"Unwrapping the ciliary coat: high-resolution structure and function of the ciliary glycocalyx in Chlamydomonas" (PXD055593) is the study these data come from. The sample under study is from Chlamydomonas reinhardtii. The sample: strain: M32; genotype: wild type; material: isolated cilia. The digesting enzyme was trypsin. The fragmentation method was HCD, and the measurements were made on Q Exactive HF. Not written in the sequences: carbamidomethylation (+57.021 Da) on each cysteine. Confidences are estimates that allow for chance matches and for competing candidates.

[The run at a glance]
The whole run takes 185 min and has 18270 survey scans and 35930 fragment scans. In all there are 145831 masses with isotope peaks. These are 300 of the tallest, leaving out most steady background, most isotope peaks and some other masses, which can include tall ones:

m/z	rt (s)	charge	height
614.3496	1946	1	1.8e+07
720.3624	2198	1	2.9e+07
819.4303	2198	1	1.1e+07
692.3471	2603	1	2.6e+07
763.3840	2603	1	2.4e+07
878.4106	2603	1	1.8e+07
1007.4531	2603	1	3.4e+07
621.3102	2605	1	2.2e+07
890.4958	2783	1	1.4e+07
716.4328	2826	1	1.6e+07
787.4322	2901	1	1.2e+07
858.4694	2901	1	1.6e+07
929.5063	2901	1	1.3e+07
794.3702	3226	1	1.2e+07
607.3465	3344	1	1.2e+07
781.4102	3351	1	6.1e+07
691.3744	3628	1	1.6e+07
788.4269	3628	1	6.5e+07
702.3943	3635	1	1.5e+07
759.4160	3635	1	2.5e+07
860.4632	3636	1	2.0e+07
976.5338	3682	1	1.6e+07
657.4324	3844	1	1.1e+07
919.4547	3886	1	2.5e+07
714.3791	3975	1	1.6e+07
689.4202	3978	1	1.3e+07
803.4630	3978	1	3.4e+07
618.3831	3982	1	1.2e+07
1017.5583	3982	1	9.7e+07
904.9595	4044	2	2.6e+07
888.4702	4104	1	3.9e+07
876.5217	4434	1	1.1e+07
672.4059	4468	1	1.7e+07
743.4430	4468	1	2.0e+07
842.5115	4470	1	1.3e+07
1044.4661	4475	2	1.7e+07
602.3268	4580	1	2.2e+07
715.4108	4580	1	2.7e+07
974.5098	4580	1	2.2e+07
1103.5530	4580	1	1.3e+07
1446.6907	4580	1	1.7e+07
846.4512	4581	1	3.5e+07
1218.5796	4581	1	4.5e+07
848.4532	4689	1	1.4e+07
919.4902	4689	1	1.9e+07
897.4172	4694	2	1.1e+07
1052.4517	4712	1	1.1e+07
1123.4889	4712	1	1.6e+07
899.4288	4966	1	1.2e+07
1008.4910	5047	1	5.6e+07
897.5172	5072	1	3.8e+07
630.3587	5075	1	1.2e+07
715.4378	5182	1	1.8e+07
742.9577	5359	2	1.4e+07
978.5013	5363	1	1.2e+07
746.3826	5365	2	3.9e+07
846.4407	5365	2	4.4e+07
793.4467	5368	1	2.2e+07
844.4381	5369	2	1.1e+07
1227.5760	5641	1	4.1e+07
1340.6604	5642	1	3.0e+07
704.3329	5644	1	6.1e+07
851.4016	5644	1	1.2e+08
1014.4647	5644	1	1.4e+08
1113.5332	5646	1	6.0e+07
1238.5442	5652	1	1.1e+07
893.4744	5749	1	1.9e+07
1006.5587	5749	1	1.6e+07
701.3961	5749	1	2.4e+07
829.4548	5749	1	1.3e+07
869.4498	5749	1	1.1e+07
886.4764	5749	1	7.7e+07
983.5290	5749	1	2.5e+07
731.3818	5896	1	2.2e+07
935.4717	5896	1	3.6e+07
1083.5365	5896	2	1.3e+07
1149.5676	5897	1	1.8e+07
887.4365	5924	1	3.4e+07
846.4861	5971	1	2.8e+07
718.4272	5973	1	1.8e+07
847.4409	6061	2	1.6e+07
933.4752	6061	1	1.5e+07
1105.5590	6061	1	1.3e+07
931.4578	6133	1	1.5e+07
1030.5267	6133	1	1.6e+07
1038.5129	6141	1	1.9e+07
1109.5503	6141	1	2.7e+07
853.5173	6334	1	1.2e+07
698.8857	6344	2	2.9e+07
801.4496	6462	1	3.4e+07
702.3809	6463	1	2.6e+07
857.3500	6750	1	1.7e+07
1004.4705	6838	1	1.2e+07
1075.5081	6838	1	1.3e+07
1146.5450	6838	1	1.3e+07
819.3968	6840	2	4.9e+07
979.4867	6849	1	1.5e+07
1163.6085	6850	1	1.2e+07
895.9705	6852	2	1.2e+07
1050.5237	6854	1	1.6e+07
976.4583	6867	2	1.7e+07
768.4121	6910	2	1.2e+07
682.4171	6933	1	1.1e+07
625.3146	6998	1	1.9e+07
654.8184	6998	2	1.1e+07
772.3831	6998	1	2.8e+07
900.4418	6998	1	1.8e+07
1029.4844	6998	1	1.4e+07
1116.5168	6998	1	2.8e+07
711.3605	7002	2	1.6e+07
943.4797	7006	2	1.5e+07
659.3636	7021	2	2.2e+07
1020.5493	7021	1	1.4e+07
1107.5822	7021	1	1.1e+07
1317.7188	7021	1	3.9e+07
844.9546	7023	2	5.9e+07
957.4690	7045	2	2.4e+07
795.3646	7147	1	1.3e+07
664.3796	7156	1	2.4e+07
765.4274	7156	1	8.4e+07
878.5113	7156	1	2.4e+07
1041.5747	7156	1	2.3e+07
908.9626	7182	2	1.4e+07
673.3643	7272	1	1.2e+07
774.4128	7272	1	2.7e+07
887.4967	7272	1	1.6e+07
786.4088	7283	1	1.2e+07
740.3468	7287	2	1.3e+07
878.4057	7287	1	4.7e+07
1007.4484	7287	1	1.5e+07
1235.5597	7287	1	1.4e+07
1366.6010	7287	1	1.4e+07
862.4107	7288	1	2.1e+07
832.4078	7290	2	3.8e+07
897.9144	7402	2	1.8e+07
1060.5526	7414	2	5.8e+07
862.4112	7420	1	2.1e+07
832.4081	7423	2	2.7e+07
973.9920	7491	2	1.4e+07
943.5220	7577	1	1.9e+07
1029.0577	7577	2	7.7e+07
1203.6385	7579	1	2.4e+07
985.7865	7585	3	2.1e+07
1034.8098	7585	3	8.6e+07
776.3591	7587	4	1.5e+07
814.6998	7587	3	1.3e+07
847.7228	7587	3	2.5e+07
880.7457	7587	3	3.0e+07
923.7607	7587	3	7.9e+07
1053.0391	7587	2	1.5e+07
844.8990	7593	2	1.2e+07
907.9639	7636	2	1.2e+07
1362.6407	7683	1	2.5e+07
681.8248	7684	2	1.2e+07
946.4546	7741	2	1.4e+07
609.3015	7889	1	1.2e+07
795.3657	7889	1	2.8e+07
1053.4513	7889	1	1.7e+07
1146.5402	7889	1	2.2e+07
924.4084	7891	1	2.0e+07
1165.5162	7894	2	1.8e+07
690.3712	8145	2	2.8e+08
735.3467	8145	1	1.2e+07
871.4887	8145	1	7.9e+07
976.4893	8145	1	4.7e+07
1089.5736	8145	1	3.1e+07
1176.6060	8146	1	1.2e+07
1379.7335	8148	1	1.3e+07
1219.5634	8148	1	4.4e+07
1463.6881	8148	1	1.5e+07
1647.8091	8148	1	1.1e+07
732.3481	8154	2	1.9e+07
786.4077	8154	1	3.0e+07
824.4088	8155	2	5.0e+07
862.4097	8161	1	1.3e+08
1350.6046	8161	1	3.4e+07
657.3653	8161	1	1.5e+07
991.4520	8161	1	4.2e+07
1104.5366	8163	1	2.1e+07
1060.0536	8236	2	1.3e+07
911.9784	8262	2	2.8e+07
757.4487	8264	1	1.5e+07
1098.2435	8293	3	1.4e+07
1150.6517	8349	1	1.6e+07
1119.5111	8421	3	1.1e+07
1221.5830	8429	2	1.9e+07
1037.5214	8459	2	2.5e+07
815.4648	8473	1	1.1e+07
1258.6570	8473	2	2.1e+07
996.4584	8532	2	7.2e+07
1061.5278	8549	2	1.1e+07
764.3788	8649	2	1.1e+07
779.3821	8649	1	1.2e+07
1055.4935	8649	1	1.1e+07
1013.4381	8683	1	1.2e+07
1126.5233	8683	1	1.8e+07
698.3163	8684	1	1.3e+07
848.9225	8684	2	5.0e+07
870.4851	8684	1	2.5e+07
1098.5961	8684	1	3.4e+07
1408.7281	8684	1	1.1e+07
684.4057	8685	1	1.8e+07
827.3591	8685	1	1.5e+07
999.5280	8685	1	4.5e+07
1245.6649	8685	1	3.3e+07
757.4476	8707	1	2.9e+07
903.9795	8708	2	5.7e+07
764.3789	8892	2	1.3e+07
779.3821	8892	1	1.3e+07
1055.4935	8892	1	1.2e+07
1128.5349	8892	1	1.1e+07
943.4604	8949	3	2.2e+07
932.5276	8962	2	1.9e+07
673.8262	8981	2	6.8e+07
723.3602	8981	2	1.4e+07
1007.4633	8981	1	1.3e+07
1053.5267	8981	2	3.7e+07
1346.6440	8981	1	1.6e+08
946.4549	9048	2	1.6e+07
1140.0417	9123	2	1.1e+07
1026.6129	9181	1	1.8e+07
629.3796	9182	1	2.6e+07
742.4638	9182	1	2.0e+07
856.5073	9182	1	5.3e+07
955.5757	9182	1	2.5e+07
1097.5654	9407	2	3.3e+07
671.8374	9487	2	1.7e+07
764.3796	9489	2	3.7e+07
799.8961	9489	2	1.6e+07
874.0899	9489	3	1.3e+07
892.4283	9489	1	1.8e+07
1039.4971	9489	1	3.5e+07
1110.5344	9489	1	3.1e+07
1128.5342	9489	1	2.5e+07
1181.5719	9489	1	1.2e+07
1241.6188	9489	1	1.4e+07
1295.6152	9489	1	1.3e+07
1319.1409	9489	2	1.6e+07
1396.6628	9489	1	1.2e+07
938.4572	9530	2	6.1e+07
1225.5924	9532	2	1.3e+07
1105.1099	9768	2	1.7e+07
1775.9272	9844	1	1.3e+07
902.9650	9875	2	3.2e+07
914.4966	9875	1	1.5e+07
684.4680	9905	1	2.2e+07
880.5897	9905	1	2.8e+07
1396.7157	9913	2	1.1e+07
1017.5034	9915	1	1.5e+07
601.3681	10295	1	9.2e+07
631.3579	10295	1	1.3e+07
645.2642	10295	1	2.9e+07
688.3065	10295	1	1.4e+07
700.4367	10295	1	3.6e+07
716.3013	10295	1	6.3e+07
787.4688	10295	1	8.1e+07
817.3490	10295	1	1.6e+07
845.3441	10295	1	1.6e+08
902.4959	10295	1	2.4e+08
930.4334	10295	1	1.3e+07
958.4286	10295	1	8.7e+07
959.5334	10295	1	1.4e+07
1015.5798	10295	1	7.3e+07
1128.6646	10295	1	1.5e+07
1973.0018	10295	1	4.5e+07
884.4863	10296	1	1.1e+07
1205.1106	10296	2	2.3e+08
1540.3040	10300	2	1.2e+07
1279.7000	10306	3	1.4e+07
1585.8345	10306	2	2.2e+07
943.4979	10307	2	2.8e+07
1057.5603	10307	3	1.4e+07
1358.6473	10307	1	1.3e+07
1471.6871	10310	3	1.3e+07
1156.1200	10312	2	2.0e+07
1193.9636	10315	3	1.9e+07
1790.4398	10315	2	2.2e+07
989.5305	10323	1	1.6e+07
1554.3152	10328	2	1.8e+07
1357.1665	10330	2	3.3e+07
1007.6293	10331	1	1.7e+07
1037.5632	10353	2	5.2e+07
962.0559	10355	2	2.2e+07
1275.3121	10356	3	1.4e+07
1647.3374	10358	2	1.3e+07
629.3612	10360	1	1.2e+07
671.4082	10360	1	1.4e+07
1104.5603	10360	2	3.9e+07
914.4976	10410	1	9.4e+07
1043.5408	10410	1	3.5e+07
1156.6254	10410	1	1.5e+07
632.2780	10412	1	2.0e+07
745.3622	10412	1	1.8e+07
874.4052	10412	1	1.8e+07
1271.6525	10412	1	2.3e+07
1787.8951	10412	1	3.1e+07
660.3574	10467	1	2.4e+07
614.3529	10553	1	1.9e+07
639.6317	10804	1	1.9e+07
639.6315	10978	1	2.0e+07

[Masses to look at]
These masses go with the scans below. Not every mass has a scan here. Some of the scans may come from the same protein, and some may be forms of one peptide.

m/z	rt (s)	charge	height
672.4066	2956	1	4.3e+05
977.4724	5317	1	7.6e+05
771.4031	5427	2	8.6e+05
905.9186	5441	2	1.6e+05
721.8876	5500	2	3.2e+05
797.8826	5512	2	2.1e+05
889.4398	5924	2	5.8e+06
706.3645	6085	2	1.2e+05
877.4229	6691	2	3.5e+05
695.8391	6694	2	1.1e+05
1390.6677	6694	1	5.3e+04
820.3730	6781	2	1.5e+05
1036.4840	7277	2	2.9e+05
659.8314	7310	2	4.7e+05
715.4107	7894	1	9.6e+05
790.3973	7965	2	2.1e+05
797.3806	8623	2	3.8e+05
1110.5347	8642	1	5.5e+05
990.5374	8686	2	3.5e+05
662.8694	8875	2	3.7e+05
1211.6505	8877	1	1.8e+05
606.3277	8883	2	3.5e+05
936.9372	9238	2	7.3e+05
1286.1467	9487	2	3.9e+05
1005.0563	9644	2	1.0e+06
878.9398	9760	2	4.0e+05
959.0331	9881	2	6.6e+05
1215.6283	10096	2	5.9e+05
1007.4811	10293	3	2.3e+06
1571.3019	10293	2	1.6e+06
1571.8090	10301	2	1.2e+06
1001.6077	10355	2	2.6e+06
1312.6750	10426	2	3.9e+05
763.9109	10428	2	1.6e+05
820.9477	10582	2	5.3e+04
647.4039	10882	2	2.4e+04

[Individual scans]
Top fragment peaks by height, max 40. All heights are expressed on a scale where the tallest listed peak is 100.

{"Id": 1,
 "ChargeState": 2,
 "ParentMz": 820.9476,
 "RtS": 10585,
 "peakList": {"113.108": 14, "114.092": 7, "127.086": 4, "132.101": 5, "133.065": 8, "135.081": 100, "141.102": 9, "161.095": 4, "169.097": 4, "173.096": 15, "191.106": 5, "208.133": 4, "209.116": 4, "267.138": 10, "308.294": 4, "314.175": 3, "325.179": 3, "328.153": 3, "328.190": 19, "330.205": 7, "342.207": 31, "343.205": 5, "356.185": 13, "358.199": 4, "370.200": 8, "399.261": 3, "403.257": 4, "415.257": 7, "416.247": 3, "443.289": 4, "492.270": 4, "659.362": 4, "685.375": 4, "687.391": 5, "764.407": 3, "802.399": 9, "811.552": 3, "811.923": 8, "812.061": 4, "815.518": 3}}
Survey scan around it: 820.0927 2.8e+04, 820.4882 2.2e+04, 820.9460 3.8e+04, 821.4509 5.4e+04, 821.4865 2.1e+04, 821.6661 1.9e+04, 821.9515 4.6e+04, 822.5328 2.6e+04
Interpreted peaks: 114.092 is y1-H2O | 132.101 is y1
Leading candidate: AVEALPLVQSPEAFGL (confidence 0.45) / TSPGLTRSRSASPPAR (confidence 0.05)
The fragments do not clearly separate these candidates.

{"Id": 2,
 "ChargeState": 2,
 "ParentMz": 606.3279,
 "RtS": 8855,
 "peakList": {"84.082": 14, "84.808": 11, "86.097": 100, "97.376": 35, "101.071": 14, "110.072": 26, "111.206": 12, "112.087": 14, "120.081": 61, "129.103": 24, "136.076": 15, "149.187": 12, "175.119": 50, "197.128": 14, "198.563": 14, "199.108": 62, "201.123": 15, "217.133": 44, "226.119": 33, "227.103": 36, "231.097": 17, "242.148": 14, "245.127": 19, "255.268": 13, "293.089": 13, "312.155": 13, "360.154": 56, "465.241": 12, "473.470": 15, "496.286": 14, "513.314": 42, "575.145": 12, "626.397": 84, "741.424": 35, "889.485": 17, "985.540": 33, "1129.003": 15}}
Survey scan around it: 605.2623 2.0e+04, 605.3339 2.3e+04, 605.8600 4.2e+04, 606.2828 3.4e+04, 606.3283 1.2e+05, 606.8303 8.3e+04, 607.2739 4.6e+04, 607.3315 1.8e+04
Interpreted peaks: 86.097 is imm. L/I | 626.397 is y5 | 199.108 is a2 | 120.081 is imm. F | 360.154 is int PFD | 175.119 is y1 | 217.133 is int PF-CO | 513.314 is y4 | 227.103 is b2 | 741.424 is y6 | 985.540 is y8 | 226.119 is int PQ | 245.127 is int PF | 496.286 is y4-NH3 | 242.148 is int QL | 101.071 is imm. Q | 112.087 is imm. R-NH3
Leading candidate: PEPFDLPQLR (confidence 0.99)

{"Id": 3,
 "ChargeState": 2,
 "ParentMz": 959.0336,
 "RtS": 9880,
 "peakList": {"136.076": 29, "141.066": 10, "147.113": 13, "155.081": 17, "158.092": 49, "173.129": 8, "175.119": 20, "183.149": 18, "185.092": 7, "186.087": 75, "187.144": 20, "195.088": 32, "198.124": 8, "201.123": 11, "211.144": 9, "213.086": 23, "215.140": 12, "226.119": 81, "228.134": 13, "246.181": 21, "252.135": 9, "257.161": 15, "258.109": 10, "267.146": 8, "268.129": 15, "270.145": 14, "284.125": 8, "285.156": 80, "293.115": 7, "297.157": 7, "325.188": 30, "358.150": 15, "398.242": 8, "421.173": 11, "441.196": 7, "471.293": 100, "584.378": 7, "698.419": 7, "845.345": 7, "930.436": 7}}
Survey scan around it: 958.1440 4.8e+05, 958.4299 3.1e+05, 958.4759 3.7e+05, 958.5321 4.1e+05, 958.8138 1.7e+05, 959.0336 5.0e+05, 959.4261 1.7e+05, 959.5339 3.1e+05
Interpreted peaks: 471.293 is y4 | 226.119 is int PQ | 285.156 is b3 | 186.087 is b2 | 158.092 is a2 | 325.188 is int NLP | 136.076 is imm. Y | 246.181 is y2 | 183.149 is int LP-CO | 268.129 is b3-NH3 | 257.161 is a3 | 147.113 is y1 | 228.134 is int LN | 201.123 is int LS | 421.173 is int YEQ | 258.109 is int EQ | 211.144 is int LP | 198.124 is int PQ-CO | 267.146 is b3-H2O | 173.129 is int LS-CO | 398.242 is b4 | 293.115 is int YE | 584.378 is y5 | 698.419 is y6
Leading candidate: NAVLSSLYEQLNLPQVK with an M+1 precursor (confidence 0.98)

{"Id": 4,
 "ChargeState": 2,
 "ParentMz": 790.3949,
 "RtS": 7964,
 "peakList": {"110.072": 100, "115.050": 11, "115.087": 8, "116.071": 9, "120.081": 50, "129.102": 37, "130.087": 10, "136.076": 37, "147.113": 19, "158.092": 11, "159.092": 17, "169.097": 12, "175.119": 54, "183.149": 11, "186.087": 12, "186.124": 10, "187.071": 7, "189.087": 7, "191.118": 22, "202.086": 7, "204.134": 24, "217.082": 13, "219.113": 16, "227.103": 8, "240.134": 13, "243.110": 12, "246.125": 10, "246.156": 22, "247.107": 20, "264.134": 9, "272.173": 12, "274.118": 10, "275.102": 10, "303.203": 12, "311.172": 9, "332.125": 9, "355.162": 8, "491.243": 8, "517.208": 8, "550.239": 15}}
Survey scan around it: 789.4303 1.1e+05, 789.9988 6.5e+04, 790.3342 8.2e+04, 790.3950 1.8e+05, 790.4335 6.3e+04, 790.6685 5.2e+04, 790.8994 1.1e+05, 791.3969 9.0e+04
Interpreted peaks: 129.102 is y1-H2O | 136.076 is imm. Y | 204.134 is y2 | 147.113 is y1 | 159.092 is imm. W | 303.203 is y3 | 243.110 is int GGQ | 186.124 is y2-H2O | 275.102 is b2-NH3 | 274.118 is b2-H2O | 130.087 is y1-NH3 | 264.134 is a2 | 332.125 is b3-NH3 | 517.208 is b5-NH3
Leading candidate: QYGGQLWSELDVGK (confidence 0.60)

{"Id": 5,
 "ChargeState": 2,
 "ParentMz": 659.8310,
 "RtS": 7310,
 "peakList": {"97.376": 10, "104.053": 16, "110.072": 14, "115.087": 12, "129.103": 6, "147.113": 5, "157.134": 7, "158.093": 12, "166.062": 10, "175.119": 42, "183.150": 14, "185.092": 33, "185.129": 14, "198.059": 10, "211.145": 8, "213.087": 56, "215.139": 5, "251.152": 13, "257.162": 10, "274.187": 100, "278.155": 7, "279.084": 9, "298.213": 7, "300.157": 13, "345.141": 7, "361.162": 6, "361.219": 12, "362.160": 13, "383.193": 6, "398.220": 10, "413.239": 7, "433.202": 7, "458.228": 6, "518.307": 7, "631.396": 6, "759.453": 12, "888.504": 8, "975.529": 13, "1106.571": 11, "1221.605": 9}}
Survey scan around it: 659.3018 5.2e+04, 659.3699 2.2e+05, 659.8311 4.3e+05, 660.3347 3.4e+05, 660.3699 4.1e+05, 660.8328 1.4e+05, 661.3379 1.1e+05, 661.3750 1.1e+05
Interpreted peaks: 213.087 is b2 | 175.119 is y1 | 185.092 is a2 | 104.053 is imm. M | 975.529 is y8 | 759.453 is y6 | 158.093 is y1-NH3 | 1106.571 is y9 | 1221.605 is y10 | 888.504 is y7 | 518.307 is y4 | 345.141 is int SEQ | 631.396 is y5 | 458.228 is int SEQL
Leading candidate: PDMSEQLVLMR (confidence 0.99)

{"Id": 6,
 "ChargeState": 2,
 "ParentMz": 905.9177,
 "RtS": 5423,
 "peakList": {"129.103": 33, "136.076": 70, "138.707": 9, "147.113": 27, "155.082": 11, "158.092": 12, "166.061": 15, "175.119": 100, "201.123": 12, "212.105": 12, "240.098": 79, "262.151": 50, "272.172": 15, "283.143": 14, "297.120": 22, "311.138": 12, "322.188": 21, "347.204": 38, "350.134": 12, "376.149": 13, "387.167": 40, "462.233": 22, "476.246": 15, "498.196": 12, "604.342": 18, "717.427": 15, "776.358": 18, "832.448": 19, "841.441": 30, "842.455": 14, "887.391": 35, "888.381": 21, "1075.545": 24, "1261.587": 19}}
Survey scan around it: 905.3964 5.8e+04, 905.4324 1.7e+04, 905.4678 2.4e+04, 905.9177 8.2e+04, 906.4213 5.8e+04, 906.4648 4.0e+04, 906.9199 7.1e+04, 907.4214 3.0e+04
Interpreted peaks: 175.119 is y1 | 240.098 is b2 | 136.076 is imm. Y | 387.167 is b3 | 347.204 is y3 | 1075.545 is y9 | 832.448 is y7 | 604.342 is y5 | 476.246 is y4 | 717.427 is y6 | 283.143 is int FY-CO | 311.138 is int FY | 350.134 is int YAD | 158.092 is y1-NH3 | 212.105 is a2
Leading candidate: (pyro)-QQFYADNEDIKEATR (confidence 0.99)

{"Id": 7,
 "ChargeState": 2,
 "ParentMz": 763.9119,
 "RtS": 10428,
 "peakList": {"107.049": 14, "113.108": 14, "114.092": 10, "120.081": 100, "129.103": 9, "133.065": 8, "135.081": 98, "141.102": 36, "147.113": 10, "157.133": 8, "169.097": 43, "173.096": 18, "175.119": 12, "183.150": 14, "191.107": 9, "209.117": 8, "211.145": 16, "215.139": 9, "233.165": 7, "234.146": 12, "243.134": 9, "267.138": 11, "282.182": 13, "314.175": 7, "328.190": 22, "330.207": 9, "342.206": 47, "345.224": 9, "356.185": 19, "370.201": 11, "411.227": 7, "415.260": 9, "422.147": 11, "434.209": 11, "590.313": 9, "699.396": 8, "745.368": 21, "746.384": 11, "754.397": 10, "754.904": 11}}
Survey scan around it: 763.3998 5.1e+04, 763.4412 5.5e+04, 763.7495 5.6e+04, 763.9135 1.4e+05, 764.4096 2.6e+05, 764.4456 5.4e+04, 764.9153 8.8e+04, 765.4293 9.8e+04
Interpreted peaks: 169.097 is b2 | 141.102 is a2 | 282.182 is b3 | 234.146 is y2 | 754.904 is parent-H2O++ | 147.113 is y1 | 590.313 is y5 | 129.103 is y1-H2O | 330.207 is y3-NH3 | 411.227 is b4
Leading candidate: PALEEAAAALQDLSK (confidence 0.75)

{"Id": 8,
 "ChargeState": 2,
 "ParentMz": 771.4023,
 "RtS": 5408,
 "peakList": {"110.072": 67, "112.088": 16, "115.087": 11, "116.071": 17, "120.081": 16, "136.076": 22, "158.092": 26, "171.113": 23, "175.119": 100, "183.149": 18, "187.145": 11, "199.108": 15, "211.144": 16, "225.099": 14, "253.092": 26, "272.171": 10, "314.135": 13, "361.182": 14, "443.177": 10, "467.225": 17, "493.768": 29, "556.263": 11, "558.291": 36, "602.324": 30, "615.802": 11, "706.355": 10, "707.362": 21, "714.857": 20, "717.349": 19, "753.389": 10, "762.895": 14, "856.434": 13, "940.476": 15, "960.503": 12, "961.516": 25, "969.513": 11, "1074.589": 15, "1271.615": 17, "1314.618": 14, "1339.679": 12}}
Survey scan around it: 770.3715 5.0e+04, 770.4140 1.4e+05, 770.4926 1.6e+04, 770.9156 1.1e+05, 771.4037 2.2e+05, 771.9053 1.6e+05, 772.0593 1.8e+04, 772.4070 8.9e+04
Interpreted peaks: 175.119 is y1 | 558.291 is y9++ | 602.324 is y5 | 493.768 is y8++ | 158.092 is y1-NH3 | 171.113 is int LG | 714.857 is y12++ | 717.349 is y6 | 183.149 is a2 | 211.144 is b2 | 112.088 is imm. R-NH3 | 940.476 is b8 | 199.108 is int PT | 1314.618 is y11-NH3 | 762.895 is parent-NH3++ | 361.182 is y3 | 856.434 is y7-NH3 | 314.135 is int PTD | 556.263 is b5 | 615.802 is y10++ | 969.513 is y8-NH3 | 443.177 is int PTDE | 706.355 is y12-NH3++
Leading candidate: LPTDEIRDQLGER (confidence 0.99)

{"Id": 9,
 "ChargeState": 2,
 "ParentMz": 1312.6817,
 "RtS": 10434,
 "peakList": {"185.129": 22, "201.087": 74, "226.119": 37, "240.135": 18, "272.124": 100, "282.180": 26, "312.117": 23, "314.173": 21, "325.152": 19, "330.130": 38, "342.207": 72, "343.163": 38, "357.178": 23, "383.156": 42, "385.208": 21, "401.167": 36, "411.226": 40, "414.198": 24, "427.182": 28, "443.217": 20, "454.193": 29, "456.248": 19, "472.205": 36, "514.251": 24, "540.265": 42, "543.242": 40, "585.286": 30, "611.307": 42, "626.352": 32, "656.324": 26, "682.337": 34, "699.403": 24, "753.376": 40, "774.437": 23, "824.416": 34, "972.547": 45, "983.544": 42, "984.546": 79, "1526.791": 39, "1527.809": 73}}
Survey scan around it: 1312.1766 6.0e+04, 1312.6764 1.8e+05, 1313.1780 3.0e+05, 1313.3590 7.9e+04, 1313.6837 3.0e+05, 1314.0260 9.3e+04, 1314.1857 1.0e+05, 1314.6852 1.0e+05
Interpreted peaks: 272.124 is b3 | 201.087 is b2 | 540.265 is int PALEE | 611.307 is int PALEEA | 383.156 is b4-H2O | 543.242 is b6 | 411.226 is int EAIP | 330.130 is int EAE | 343.163 is int AEAA | 472.205 is b5 | 401.167 is b4 | 454.193 is b5-H2O | 656.324 is b7 | 282.180 is int AIP | 312.117 is int EAE-H2O | 357.178 is int LQD | 774.437 is y7 | 385.208 is int EAAL | 314.173 is int ALE | 443.217 is int ALEE
Leading candidate: AEAEAALEEAIPALEEAAAALQDLSK (confidence 0.90)

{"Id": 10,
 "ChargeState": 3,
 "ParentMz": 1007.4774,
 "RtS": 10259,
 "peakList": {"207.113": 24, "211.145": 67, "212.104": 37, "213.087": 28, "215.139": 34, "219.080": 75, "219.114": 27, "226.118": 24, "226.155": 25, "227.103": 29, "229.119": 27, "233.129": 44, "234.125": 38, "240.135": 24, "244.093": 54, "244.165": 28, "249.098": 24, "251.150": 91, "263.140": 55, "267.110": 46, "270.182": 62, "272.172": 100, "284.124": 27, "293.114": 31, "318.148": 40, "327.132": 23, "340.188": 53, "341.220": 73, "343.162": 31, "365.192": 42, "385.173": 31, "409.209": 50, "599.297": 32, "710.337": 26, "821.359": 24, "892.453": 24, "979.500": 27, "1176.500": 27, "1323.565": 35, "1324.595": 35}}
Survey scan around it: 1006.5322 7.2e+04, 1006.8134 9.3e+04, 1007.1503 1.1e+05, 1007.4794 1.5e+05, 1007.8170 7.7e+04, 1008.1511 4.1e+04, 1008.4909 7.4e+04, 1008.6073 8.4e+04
Interpreted peaks: 270.182 is b3 | 1323.565 is y10 | 599.297 is y4 | 1176.500 is y9 | 710.337 is y5-NH3
Leading candidate: VVAM(ox)YEPIESISFNVFDYGNQHEWK with an M+2 precursor (confidence 0.55)

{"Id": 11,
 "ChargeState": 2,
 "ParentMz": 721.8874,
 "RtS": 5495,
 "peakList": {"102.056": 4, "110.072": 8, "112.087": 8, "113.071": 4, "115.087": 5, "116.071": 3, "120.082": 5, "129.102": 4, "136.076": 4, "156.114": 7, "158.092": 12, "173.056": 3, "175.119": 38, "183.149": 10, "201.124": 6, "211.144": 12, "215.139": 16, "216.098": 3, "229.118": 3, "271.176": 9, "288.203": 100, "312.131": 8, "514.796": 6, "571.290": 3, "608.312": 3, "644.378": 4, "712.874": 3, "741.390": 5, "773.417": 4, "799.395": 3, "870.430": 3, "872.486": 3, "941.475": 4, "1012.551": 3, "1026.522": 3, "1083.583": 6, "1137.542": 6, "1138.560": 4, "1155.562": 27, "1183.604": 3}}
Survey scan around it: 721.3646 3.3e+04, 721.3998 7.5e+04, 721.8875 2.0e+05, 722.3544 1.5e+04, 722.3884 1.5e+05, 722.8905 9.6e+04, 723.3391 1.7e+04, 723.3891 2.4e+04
Interpreted peaks: 288.203 is y2 | 175.119 is y1 | 1155.562 is b11 | 215.139 is a2 | 158.092 is y1-NH3 | 271.176 is y2-NH3 | 112.087 is imm. R-NH3 | 514.796 is y9++ | 201.124 is int VE-CO | 1137.542 is b11-H2O | 773.417 is y7 | 644.378 is y6 | 102.056 is a1 | 941.475 is b9 | 799.395 is b7 | 712.874 is parent-H2O++ | 870.430 is b8 | 229.118 is int VE | 872.486 is y8 | 571.290 is b5 | 173.056 is int GD | 1183.604 is y11-NH3
Leading candidate: EIGDRVEAAVDLR (confidence 0.99)

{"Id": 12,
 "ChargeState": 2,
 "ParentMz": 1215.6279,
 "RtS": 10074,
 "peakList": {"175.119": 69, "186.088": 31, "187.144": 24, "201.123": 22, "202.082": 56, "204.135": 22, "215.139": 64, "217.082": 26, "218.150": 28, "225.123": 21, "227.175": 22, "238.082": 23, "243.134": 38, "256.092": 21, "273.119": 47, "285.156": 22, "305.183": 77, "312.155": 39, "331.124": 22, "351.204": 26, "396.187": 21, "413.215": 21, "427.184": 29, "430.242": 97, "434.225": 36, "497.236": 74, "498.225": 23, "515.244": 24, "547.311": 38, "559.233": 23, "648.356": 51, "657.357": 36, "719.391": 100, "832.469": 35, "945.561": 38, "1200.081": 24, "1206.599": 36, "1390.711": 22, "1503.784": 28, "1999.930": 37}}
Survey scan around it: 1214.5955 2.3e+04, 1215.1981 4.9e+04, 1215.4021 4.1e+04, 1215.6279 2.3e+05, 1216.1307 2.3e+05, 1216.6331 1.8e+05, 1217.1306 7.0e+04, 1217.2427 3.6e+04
Interpreted peaks: 719.391 is y7 | 305.183 is y3 | 497.236 is b5-H2O | 215.139 is a2 | 202.082 is int SN | 648.356 is y6 | 273.119 is int SNA | 312.155 is b3-H2O | 243.134 is b2 | 547.311 is y5 | 945.561 is y9 | 1206.599 is parent-H2O++ | 434.225 is y4 | 832.469 is y8 | 186.088 is int NA | 427.184 is b4-NH3 | 1503.784 is y14 | 218.150 is y2 | 217.082 is int SE | 515.244 is b5 | 498.225 is b5-NH3 | 285.156 is int GNI | 1390.711 is y13 | 227.175 is int IL | 201.123 is y2-NH3 | 331.124 is int NSE | 413.215 is int QGNI | 225.123 is b2-H2O
Leading candidate: ELSNAQGNILDNSELIATLESAK (confidence 0.99)

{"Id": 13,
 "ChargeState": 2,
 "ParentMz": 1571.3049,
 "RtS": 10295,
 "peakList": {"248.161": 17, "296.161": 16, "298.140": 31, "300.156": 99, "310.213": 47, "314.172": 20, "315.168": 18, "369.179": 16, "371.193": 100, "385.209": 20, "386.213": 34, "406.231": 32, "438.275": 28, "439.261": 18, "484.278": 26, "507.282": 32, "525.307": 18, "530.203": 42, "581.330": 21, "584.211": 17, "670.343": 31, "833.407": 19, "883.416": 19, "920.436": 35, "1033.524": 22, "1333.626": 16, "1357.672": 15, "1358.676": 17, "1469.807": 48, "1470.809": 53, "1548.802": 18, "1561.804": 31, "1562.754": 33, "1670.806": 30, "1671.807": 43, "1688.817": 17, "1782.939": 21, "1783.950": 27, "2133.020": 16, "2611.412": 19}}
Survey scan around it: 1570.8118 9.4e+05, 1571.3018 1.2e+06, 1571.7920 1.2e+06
Interpreted peaks: 371.193 is b4 | 300.156 is b3 | 310.213 is int PLV | 1671.807 is y16-H2O isotope | 920.436 is y8 | 507.282 is y5 | 406.231 is y4 | 298.140 is int PEA | 1561.804 is parent-H2O++ | 670.343 is y6 | 1670.806 is y16-H2O | 438.275 is int PLVQ | 484.278 is b5 | 1033.524 is y9 | 581.330 is b6 | 314.172 is int EAL | 833.407 is y7 | 525.307 is int PLVQS | 315.168 is int VQS | 248.161 is y2 | 1688.817 is y16 | 2133.020 is y20 | 296.161 is int EAL-H2O | 1333.626 is y12
Leading candidate: AVEALPLVQSPEAFGLNANADISYYTSATK with an M+1 precursor (confidence 0.85)

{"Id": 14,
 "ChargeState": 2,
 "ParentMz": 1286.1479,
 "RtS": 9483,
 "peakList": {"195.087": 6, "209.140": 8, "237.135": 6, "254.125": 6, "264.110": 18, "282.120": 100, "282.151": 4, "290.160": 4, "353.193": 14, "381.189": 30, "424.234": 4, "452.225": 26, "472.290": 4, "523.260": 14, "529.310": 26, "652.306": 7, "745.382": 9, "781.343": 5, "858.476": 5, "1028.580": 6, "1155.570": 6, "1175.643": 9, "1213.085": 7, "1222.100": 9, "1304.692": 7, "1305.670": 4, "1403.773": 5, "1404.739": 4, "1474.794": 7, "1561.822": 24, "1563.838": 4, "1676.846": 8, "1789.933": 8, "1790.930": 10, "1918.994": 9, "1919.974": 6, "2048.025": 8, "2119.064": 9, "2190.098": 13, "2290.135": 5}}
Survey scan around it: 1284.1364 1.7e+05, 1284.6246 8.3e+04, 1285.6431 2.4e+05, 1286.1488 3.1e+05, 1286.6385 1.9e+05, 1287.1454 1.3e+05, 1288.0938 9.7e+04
Interpreted peaks: 282.120 is b3 | 381.189 is b4 | 452.225 is b5 | 529.310 is y5 | 1561.822 is y15 | 264.110 is b3-H2O | 523.260 is b6 | 353.193 is a4 | 2190.098 is y21 | 1790.930 is y17 isotope | 1918.994 is y18 | 2119.064 is y20 | 1175.643 is y11 | 745.382 is y7 | 2048.025 is y19 | 1676.846 is y16 | 1789.933 is y17 | 209.140 is int HV-CO | 652.306 is b7 | 1304.692 is y12 | 1474.794 is y14 | 237.135 is int HV | 1028.580 is y10 | 195.087 is int GH | 254.125 is a3 | 1403.773 is y13 | 781.343 is b8 | 858.476 is y8 | 472.290 is y4 | 424.234 is a5
Leading candidate: SGHVAAEELDSAVEFGLLSEGPSLR with an M+1 precursor (confidence 0.99)

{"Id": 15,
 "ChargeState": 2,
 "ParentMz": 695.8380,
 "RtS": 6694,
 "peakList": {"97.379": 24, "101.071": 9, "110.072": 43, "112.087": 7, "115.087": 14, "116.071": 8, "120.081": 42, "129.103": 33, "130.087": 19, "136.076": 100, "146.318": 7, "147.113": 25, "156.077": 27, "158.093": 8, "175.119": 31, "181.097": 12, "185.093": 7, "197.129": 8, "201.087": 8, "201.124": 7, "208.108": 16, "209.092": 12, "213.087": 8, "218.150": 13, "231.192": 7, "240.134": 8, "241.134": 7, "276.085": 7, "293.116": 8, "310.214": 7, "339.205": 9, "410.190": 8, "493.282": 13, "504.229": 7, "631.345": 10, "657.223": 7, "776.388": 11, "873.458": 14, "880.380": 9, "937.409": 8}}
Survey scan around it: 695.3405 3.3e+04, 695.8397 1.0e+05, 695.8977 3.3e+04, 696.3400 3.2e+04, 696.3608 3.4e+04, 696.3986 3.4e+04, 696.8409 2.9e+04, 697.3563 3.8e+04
Interpreted peaks: 136.076 is imm. Y | 120.081 is imm. F | 129.103 is y1-H2O | 147.113 is y1 | 130.087 is y1-NH3 | 208.108 is b2-H2O | 873.458 is y9 | 493.282 is y5 | 218.150 is y2 | 209.092 is b2-NH3 | 776.388 is y8 | 101.071 is a1 | 880.380 is b8-H2O | 293.116 is int YE | 937.409 is b9-H2O | 201.124 is y2-NH3
Leading candidate: QPYEPPADGAFAK (confidence 0.90)

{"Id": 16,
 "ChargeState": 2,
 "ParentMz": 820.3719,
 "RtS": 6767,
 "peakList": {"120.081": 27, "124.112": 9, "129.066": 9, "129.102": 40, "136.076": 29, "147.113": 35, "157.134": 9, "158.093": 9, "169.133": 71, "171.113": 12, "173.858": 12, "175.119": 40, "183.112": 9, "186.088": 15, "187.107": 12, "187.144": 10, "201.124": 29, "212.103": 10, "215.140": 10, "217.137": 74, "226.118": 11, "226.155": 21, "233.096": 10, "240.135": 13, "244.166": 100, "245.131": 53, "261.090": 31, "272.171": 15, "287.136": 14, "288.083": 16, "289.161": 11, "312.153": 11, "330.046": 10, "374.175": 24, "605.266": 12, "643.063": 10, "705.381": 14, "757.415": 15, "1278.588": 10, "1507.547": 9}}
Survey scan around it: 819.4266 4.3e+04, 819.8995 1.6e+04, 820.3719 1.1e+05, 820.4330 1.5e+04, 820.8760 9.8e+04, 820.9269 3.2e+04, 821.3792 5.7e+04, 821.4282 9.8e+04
Interpreted peaks: 244.166 is y2 | 217.137 is a2 | 245.131 is b2 | 129.102 is y1-H2O | 147.113 is y1 | 120.081 is imm. F | 374.175 is b3 | 226.155 is y2-H2O | 287.136 is int TGQ | 605.266 is y5
Leading candidate: LMEVTGQEFDMDPK (confidence 0.70)

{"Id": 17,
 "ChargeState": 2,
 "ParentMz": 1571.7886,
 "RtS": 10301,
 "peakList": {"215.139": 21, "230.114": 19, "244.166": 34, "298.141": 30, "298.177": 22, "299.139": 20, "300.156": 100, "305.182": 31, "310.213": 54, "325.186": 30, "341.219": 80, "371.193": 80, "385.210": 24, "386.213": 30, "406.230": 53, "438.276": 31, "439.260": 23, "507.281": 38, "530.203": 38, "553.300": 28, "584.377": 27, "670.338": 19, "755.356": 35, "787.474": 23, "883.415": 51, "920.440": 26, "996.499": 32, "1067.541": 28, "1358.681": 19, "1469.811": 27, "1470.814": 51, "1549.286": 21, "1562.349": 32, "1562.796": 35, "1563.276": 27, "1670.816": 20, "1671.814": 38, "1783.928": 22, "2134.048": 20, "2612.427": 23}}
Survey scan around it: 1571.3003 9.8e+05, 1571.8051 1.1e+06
Interpreted peaks: 300.156 is b3 | 371.193 is b4 | 341.219 is int LVQ | 310.213 is int PLV | 406.230 is y4 | 507.281 is y5 | 298.141 is int PEA | 920.440 is y8 | 670.338 is y6
Leading candidate: AVEALPLVQSPEAFGLN(deam)ANADISYYTSATK with an M+1 precursor (confidence 0.20) / AVEALPLVQSPEAFGLNAN(deam)ADISYYTSATK with an M+1 precursor (confidence 0.20) / AVEALPLVQ(deam)SPEAFGLNANADISYYTSATK with an M+1 precursor (confidence 0.10) / AVEALPLVQSPEAFGLNANADISYYTSATK with an M+2 precursor (confidence 0.05)
Either deamidation, or the instrument picked a heavier isotope.

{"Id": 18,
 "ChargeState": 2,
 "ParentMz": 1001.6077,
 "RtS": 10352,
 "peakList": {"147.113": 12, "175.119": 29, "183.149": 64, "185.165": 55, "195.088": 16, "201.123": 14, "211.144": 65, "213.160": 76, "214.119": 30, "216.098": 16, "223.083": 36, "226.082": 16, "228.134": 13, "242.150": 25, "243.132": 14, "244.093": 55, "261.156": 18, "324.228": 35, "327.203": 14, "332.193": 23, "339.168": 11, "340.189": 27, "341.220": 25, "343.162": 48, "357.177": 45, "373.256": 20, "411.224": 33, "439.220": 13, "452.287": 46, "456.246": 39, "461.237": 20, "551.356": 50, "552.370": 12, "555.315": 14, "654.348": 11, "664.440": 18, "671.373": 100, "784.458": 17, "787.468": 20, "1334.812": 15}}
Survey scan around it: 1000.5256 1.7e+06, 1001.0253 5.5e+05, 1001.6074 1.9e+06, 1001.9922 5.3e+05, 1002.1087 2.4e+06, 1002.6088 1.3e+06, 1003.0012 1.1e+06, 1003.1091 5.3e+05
Interpreted peaks: 671.373 is y6 | 213.160 is b2 | 185.165 is a2 | 551.356 is int PILQV | 343.162 is int VNE | 452.287 is int PILQ | 357.177 is int NEL | 456.246 is int LVNE | 324.228 is int LPI | 411.224 is int PIEA | 340.189 is int ELP | 341.220 is int LQV | 332.193 is y3 | 461.237 is y4 | 664.440 is int PILQVI | 261.156 is y2 | 784.458 is y7 | 1334.812 is y12 | 327.203 is int LVN | 555.315 is b5 | 147.113 is y1 | 654.348 is y6-NH3 | 339.168 is int NEL-H2O
Leading candidate: VLVNELPILQVIPIEANK (confidence 0.99)

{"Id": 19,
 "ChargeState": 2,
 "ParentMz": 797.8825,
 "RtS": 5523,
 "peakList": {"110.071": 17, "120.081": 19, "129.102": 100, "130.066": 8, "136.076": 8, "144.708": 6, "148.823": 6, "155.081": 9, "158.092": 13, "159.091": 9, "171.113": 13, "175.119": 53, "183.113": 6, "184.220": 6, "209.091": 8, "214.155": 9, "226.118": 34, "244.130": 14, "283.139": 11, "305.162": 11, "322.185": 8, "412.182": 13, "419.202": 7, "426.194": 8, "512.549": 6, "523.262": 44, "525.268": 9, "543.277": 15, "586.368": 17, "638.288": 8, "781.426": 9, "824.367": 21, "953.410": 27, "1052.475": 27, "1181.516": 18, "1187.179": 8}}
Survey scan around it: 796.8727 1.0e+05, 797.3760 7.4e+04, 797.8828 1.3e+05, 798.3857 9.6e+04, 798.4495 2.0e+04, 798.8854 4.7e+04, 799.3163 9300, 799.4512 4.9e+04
Interpreted peaks: 175.119 is y1 | 523.262 is y4 | 953.410 is y7 | 1052.475 is y8 | 824.367 is y6 | 120.081 is imm. F | 1181.516 is y9 | 543.277 is b5 | 244.130 is int DK | 171.113 is b2 | 158.092 is y1-NH3 | 305.162 is y2-NH3 | 159.091 is imm. W | 525.268 is b5-H2O | 322.185 is y2 | 638.288 is y5 | 419.202 is y3-NH3
Leading candidate: LGDKEVEWDSNFR (confidence 0.99)

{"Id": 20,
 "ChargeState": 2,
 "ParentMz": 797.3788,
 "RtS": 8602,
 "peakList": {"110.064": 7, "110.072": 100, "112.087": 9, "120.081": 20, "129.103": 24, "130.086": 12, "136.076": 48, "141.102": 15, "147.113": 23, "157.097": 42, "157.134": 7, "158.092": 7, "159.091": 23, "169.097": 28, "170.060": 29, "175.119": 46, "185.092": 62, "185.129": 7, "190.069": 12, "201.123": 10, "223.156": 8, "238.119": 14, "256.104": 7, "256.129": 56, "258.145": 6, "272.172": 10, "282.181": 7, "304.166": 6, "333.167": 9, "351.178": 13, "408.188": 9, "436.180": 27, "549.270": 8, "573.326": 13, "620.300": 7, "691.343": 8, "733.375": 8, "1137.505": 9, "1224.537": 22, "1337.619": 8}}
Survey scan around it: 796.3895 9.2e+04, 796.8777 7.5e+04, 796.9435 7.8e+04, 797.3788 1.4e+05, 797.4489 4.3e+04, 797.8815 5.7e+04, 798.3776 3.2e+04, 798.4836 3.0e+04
Interpreted peaks: 185.092 is b2 | 256.129 is b3 | 136.076 is imm. Y | 175.119 is y1 | 157.097 is a2 | 169.097 is int PA | 159.091 is imm. W | 1224.537 is y9 | 120.081 is imm. F | 141.102 is int PA-CO | 238.119 is b3-H2O | 201.123 is int LS | 1137.505 is y8 | 112.087 is imm. R-NH3 | 1337.619 is y10 | 157.134 is int AL-CO | 185.129 is int AL | 158.092 is y1-NH3 | 282.181 is int PAL | 304.166 is y2
Leading candidate: SPALSSYYSFWER with an M+1 precursor (confidence 0.99)

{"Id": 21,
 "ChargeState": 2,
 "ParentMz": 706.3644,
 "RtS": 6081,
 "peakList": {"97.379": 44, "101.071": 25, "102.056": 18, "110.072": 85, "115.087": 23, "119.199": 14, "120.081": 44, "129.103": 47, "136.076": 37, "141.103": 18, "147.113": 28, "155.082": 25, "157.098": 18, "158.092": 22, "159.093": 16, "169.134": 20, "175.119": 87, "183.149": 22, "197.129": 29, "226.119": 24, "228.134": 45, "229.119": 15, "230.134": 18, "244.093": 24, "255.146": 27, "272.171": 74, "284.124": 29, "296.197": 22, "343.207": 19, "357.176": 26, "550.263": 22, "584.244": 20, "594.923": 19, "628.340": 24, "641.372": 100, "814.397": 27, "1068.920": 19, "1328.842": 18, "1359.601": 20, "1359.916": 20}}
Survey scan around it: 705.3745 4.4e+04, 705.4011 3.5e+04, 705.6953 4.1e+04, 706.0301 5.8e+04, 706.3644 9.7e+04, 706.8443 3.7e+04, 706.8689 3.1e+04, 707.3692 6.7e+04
Interpreted peaks: 175.119 is y1 | 272.171 is y2 | 228.134 is b2 | 814.397 is y8 | 255.146 is y2-NH3 | 357.176 is b3 | 101.071 is imm. Q | 628.340 is y6 | 244.093 is int GEG | 158.092 is y1-NH3 | 343.207 is y3 | 102.056 is imm. E
Leading candidate: INELQGEGEVAPR (confidence 0.99)

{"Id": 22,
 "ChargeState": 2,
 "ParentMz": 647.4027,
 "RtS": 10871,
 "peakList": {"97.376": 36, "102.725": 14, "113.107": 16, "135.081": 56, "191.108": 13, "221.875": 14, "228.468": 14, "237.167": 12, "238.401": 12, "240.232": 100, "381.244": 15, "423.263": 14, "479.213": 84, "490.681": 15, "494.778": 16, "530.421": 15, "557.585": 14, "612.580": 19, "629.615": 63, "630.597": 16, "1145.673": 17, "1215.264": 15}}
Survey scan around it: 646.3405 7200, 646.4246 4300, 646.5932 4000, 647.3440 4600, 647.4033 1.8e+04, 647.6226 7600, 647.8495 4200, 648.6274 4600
Interpreted peaks: 423.263 is y3
Leading candidate: VLAKKMTVLYK (confidence 0.45)

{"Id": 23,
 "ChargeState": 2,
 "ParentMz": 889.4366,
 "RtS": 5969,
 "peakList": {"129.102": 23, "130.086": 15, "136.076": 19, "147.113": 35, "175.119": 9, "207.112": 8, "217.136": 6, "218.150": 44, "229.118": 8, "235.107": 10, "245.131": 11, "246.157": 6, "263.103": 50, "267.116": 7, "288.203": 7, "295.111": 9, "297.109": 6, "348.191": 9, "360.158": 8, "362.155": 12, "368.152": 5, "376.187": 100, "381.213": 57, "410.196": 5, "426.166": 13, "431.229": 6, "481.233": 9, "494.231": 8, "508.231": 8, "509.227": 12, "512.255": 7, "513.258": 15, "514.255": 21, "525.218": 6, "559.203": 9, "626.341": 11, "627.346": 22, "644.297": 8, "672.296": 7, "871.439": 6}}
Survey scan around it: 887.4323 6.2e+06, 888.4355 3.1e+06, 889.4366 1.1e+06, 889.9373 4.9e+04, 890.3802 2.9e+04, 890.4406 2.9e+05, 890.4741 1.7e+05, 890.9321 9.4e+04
Interpreted peaks: no assignments
Leading candidate: unidentified

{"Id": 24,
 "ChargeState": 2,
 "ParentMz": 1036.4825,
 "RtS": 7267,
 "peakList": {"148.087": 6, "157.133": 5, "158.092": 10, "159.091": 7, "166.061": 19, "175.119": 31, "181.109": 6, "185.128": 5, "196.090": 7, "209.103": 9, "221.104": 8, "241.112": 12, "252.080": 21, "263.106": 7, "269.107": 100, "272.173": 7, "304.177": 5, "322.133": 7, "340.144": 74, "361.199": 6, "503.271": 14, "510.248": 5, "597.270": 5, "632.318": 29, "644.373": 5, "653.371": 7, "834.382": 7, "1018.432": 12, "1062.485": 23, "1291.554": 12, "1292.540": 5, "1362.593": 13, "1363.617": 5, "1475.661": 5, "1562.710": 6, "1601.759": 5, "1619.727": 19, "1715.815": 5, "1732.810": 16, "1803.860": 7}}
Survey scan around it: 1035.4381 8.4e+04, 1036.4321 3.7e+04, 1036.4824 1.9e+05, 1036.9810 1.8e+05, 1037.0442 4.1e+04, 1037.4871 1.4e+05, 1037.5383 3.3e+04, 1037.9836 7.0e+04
Interpreted peaks: 269.107 is b2 | 340.144 is b3 | 175.119 is y1 | 632.318 is y5 | 1062.485 is y9 | 1619.727 is y15 | 1732.810 is y16 | 503.271 is y4 | 1362.593 is y12 | 1291.554 is y11 | 241.112 is a2 | 158.092 is y1-NH3 | 209.103 is int HA | 159.091 is imm. W | 1803.860 is y17 | 834.382 is y7 | 322.133 is b3-H2O | 361.199 is y2 | 181.109 is int HA-CO | 1562.710 is y14 | 157.133 is int AL-CO | 185.128 is int AL | 510.248 is b5
Leading candidate: MHALGSLANDVESDEAAWR (confidence 0.99)

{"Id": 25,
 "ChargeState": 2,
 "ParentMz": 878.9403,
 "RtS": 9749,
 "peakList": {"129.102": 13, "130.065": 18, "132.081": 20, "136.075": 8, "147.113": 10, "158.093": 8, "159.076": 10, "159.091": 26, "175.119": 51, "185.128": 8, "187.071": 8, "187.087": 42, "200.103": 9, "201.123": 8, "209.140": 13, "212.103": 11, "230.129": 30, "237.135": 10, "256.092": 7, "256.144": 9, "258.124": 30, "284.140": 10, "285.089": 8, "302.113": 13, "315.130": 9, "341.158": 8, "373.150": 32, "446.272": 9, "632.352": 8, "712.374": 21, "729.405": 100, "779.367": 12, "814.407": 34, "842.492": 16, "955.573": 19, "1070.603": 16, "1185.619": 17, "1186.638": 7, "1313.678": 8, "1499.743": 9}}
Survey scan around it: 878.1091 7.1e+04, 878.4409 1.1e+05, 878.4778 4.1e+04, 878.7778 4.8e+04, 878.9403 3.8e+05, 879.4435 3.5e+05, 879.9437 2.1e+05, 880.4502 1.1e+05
Interpreted peaks: 729.405 is y6 | 175.119 is y1 | 373.150 is b3 | 258.124 is b2 | 230.129 is a2 | 159.091 is imm. W | 712.374 is y6-NH3 | 955.573 is y8 | 1185.619 is y10 | 842.492 is y7 | 1070.603 is y9 | 302.113 is int WD | 284.140 is int PW | 159.076 is int GT | 1499.743 is y13 | 315.130 is int DAQ | 200.103 is int AQ | 256.144 is int PW-CO | 446.272 is y4 | 187.071 is int DA | 158.093 is y1-NH3 | 341.158 is int PWG | 632.352 is y5 | 1313.678 is y11
Leading candidate: AWDAQDDLIPWGTLR (confidence 0.99)

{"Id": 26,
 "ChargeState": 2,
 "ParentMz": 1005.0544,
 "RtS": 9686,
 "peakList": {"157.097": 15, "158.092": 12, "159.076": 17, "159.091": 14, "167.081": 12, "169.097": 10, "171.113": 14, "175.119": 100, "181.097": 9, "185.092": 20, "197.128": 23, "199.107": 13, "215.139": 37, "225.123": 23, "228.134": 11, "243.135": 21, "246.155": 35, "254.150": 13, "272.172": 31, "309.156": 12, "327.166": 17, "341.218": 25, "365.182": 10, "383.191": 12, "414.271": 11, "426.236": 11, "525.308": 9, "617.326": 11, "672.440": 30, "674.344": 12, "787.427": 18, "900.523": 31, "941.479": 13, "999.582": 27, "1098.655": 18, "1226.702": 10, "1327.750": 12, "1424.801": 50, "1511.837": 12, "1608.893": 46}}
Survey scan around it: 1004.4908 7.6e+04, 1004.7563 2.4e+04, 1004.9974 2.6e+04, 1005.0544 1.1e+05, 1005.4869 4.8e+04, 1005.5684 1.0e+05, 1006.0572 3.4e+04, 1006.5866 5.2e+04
Interpreted peaks: 175.119 is y1 | 1424.801 is y12 | 1608.893 is y14 | 215.139 is a2 | 900.523 is y7 | 999.582 is y8 | 225.123 is b2-H2O | 243.135 is b2 | 185.092 is int PS | 1098.655 is y9 | 787.427 is y6 | 327.166 is int PTQ | 159.076 is int GT | 157.097 is int PS-CO | 171.113 is int LG | 199.107 is int TP | 158.092 is y1-NH3 | 1511.837 is y13 | 674.344 is y5 | 383.191 is b4-H2O | 167.081 is int PS-H2O | 309.156 is int PTQ-H2O | 1327.750 is y11 | 228.134 is int QV | 426.236 is int PTQV | 1226.702 is y10 | 181.097 is int TP-H2O
Leading candidate: ELGTPSPTQVVLLQELER (confidence 0.99)

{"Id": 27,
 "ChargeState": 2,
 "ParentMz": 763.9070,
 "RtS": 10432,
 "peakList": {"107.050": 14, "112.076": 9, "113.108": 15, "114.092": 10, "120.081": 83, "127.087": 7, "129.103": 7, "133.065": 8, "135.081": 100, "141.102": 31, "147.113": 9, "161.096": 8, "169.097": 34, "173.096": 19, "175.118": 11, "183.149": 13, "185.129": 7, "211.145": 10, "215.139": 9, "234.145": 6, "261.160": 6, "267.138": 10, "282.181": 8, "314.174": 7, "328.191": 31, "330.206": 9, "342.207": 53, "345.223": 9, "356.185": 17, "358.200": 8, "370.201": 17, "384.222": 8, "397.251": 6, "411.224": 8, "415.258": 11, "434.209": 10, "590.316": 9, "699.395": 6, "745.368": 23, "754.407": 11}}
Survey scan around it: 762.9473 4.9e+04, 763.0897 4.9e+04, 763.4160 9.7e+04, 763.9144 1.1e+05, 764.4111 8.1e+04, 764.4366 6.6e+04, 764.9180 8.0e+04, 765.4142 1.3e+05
Interpreted peaks: 169.097 is b2 | 141.102 is a2 | 590.316 is y5 | 330.206 is y3-NH3 | 147.113 is y1 | 282.181 is b3 | 411.224 is b4 | 129.103 is y1-H2O | 234.145 is y2
Leading candidate: PALEEAAAALQDLSK (confidence 0.75)

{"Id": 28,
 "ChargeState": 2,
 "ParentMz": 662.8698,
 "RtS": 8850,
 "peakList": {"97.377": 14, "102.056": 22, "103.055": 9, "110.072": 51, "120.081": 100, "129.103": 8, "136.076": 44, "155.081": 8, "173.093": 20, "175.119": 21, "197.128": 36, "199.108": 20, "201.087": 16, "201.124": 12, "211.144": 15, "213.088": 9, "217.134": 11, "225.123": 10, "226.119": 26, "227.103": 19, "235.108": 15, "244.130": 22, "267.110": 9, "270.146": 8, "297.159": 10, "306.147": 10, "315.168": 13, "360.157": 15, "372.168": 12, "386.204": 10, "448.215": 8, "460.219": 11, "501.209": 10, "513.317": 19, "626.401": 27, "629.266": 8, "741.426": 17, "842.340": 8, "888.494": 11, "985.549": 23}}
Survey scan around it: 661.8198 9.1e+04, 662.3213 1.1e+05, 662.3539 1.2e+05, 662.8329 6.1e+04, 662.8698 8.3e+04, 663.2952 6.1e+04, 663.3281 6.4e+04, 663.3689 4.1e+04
Compared with scan 2, the neutral mass is about 113.08 Da heavier. Recurring here: that scan's y1, y4, y5, y6 and y8.
Interpreted peaks: 120.081 is imm. F | 626.401 is y5 | 985.549 is y8 | 102.056 is imm. E | 175.119 is y1 | 513.317 is y4 | 741.426 is y6 | 211.144 is b2 | 360.157 is int PFD | 888.494 is y7
Leading candidate: IPEPFDLPQLR (confidence 0.99)

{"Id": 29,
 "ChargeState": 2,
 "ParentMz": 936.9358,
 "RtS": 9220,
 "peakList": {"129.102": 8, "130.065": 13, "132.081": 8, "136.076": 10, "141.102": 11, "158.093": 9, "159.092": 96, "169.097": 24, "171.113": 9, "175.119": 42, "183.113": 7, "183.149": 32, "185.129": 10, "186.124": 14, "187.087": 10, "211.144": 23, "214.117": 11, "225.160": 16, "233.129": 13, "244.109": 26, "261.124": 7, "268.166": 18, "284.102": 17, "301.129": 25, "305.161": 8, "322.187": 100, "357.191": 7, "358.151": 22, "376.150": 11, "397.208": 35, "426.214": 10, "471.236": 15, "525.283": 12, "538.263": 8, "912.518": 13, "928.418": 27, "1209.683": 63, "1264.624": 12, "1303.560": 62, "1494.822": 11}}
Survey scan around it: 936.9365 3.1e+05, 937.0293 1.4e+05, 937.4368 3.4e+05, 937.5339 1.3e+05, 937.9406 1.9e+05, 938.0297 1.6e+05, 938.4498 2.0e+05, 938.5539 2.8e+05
Interpreted peaks: 322.187 is y2 | 159.092 is imm. W | 1303.560 is y10 | 175.119 is y1 | 928.418 is y7 | 244.109 is int GW | 301.129 is int WN | 358.151 is int GWN | 471.236 is b4 | 186.124 is int NV-CO | 233.129 is int PY-CO | 214.117 is int NV | 376.150 is int PYD | 136.076 is imm. Y | 171.113 is b2 | 158.093 is y1-NH3 | 305.161 is y2-NH3 | 538.263 is y4 | 261.124 is int PY | 357.191 is b3
Leading candidate: LGWNVPYDFNETDFR (confidence 0.99)

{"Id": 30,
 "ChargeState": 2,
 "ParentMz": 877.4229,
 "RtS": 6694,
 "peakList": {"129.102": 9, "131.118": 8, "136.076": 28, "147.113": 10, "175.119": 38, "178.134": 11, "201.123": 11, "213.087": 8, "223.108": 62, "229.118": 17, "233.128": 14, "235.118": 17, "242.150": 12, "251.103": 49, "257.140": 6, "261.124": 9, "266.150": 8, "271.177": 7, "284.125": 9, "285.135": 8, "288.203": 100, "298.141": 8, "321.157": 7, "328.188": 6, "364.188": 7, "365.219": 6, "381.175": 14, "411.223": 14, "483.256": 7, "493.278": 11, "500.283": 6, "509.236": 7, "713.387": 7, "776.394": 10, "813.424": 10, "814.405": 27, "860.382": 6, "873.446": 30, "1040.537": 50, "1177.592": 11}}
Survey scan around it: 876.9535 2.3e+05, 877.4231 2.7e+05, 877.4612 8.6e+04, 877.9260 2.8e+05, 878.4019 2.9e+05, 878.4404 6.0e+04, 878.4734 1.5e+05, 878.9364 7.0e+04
Compared with scan 15, this peptide measures about 363.17 Da heavier. Recurring here: that scan's y1, y5, y8 and y9.
Interpreted peaks: 223.108 is a2 | 251.103 is b2 | 873.446 is y9 | 136.076 is imm. Y | 381.175 is int PPAD | 201.123 is y2-NH3 | 493.278 is y5 | 147.113 is y1 | 776.394 is y8 | 284.125 is int PAD | 129.102 is y1-H2O | 266.150 is int PPA | 364.188 is b3 | 509.236 is int PPADGA | 365.219 is y3
Leading candidate: SYLQPYEPPADGAFAK (confidence 0.90)

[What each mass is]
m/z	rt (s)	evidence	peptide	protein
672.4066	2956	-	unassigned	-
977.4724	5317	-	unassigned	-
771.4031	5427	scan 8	LPTDEIRDQLGER	DHC1
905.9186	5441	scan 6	(pyro)-QQFYADNEDIKEATR	DHC1
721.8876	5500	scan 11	EIGDRVEAAVDLR	DHC1
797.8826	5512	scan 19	LGDKEVEWDSNFR	DHC1
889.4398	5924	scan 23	unassigned	-
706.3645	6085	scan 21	INELQGEGEVAPR	DHC1
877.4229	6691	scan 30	SYLQPYEPPADGAFAK	DHC1
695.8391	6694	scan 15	QPYEPPADGAFAK	DHC1
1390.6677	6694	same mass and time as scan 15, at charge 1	QPYEPPADGAFAK	DHC1
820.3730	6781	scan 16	LMEVTGQEFDMDPK (uncertain)	DHC1, if the peptide is right
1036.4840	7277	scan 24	MHALGSLANDVESDEAAWR	DHC1
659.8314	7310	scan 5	PDMSEQLVLMR	DHC1
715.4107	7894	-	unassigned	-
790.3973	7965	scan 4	QYGGQLWSELDVGK (uncertain)	DHC1, if the peptide is right
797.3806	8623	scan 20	SPALSSYYSFWER with an M+1 precursor	DHC1
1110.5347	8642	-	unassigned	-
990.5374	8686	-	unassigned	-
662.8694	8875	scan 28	IPEPFDLPQLR	DHC1
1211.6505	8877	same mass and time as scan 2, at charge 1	PEPFDLPQLR	DHC1
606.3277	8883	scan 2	PEPFDLPQLR	DHC1
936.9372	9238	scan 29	LGWNVPYDFNETDFR	DHC1
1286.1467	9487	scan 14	SGHVAAEELDSAVEFGLLSEGPSLR with an M+1 precursor	DHC1
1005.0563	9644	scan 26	ELGTPSPTQVVLLQELER	DHC1
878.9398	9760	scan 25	AWDAQDDLIPWGTLR	DHC1
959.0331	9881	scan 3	NAVLSSLYEQLNLPQVK with an M+1 precursor	DHC1
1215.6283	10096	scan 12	ELSNAQGNILDNSELIATLESAK	DHC1
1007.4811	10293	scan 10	VVAM(ox)YEPIESISFNVFDYGNQHEWK with an M+2 precursor (uncertain)	DHC1, if the peptide is right
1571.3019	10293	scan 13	AVEALPLVQSPEAFGLNANADISYYTSATK with an M+1 precursor	DHC1
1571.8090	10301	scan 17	AVEALPLVQSPEAFGLN(deam)ANADISYYTSATK with an M+1 precursor (only a guess)	DHC1, if the peptide is right
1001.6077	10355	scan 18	VLVNELPILQVIPIEANK	DHC1
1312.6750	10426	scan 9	AEAEAALEEAIPALEEAAAALQDLSK	DHC1
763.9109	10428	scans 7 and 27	PALEEAAAALQDLSK (uncertain)	DHC1, if the peptide is right
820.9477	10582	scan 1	AVEALPLVQSPEAFGL (only a guess)	DHC1, if the peptide is right
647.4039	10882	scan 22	VLAKKMTVLYK (only a guess)	DHC1, if the peptide is right

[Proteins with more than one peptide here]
- Scans 2, 3, 5, 6, 8, 9, 11, 12, 13, 14, 15, 18, 19, 20, 21, 24, 25, 26, 28, 29 and 30: 21 peptides of Dynein-1-alpha heavy chain, flagellar inner arm I1 complex (DHC1, Q9SMH3). These scans cover residues 202-226, 352-368, 463-475, 603-617, 967-979, 2150-2160, 2544-2559, 2750-2762, 2873-2885, 3263-3288, 3655-3667, 3743-3765, 3938-3956, 4194-4208, 4221-4235, 4299-4328, 4365-4375, 4377-4394 and 4555-4572 of its 4625 residues. Scans 1, 4, 7, 10, 16, 17, 22 and 27 may belong here too.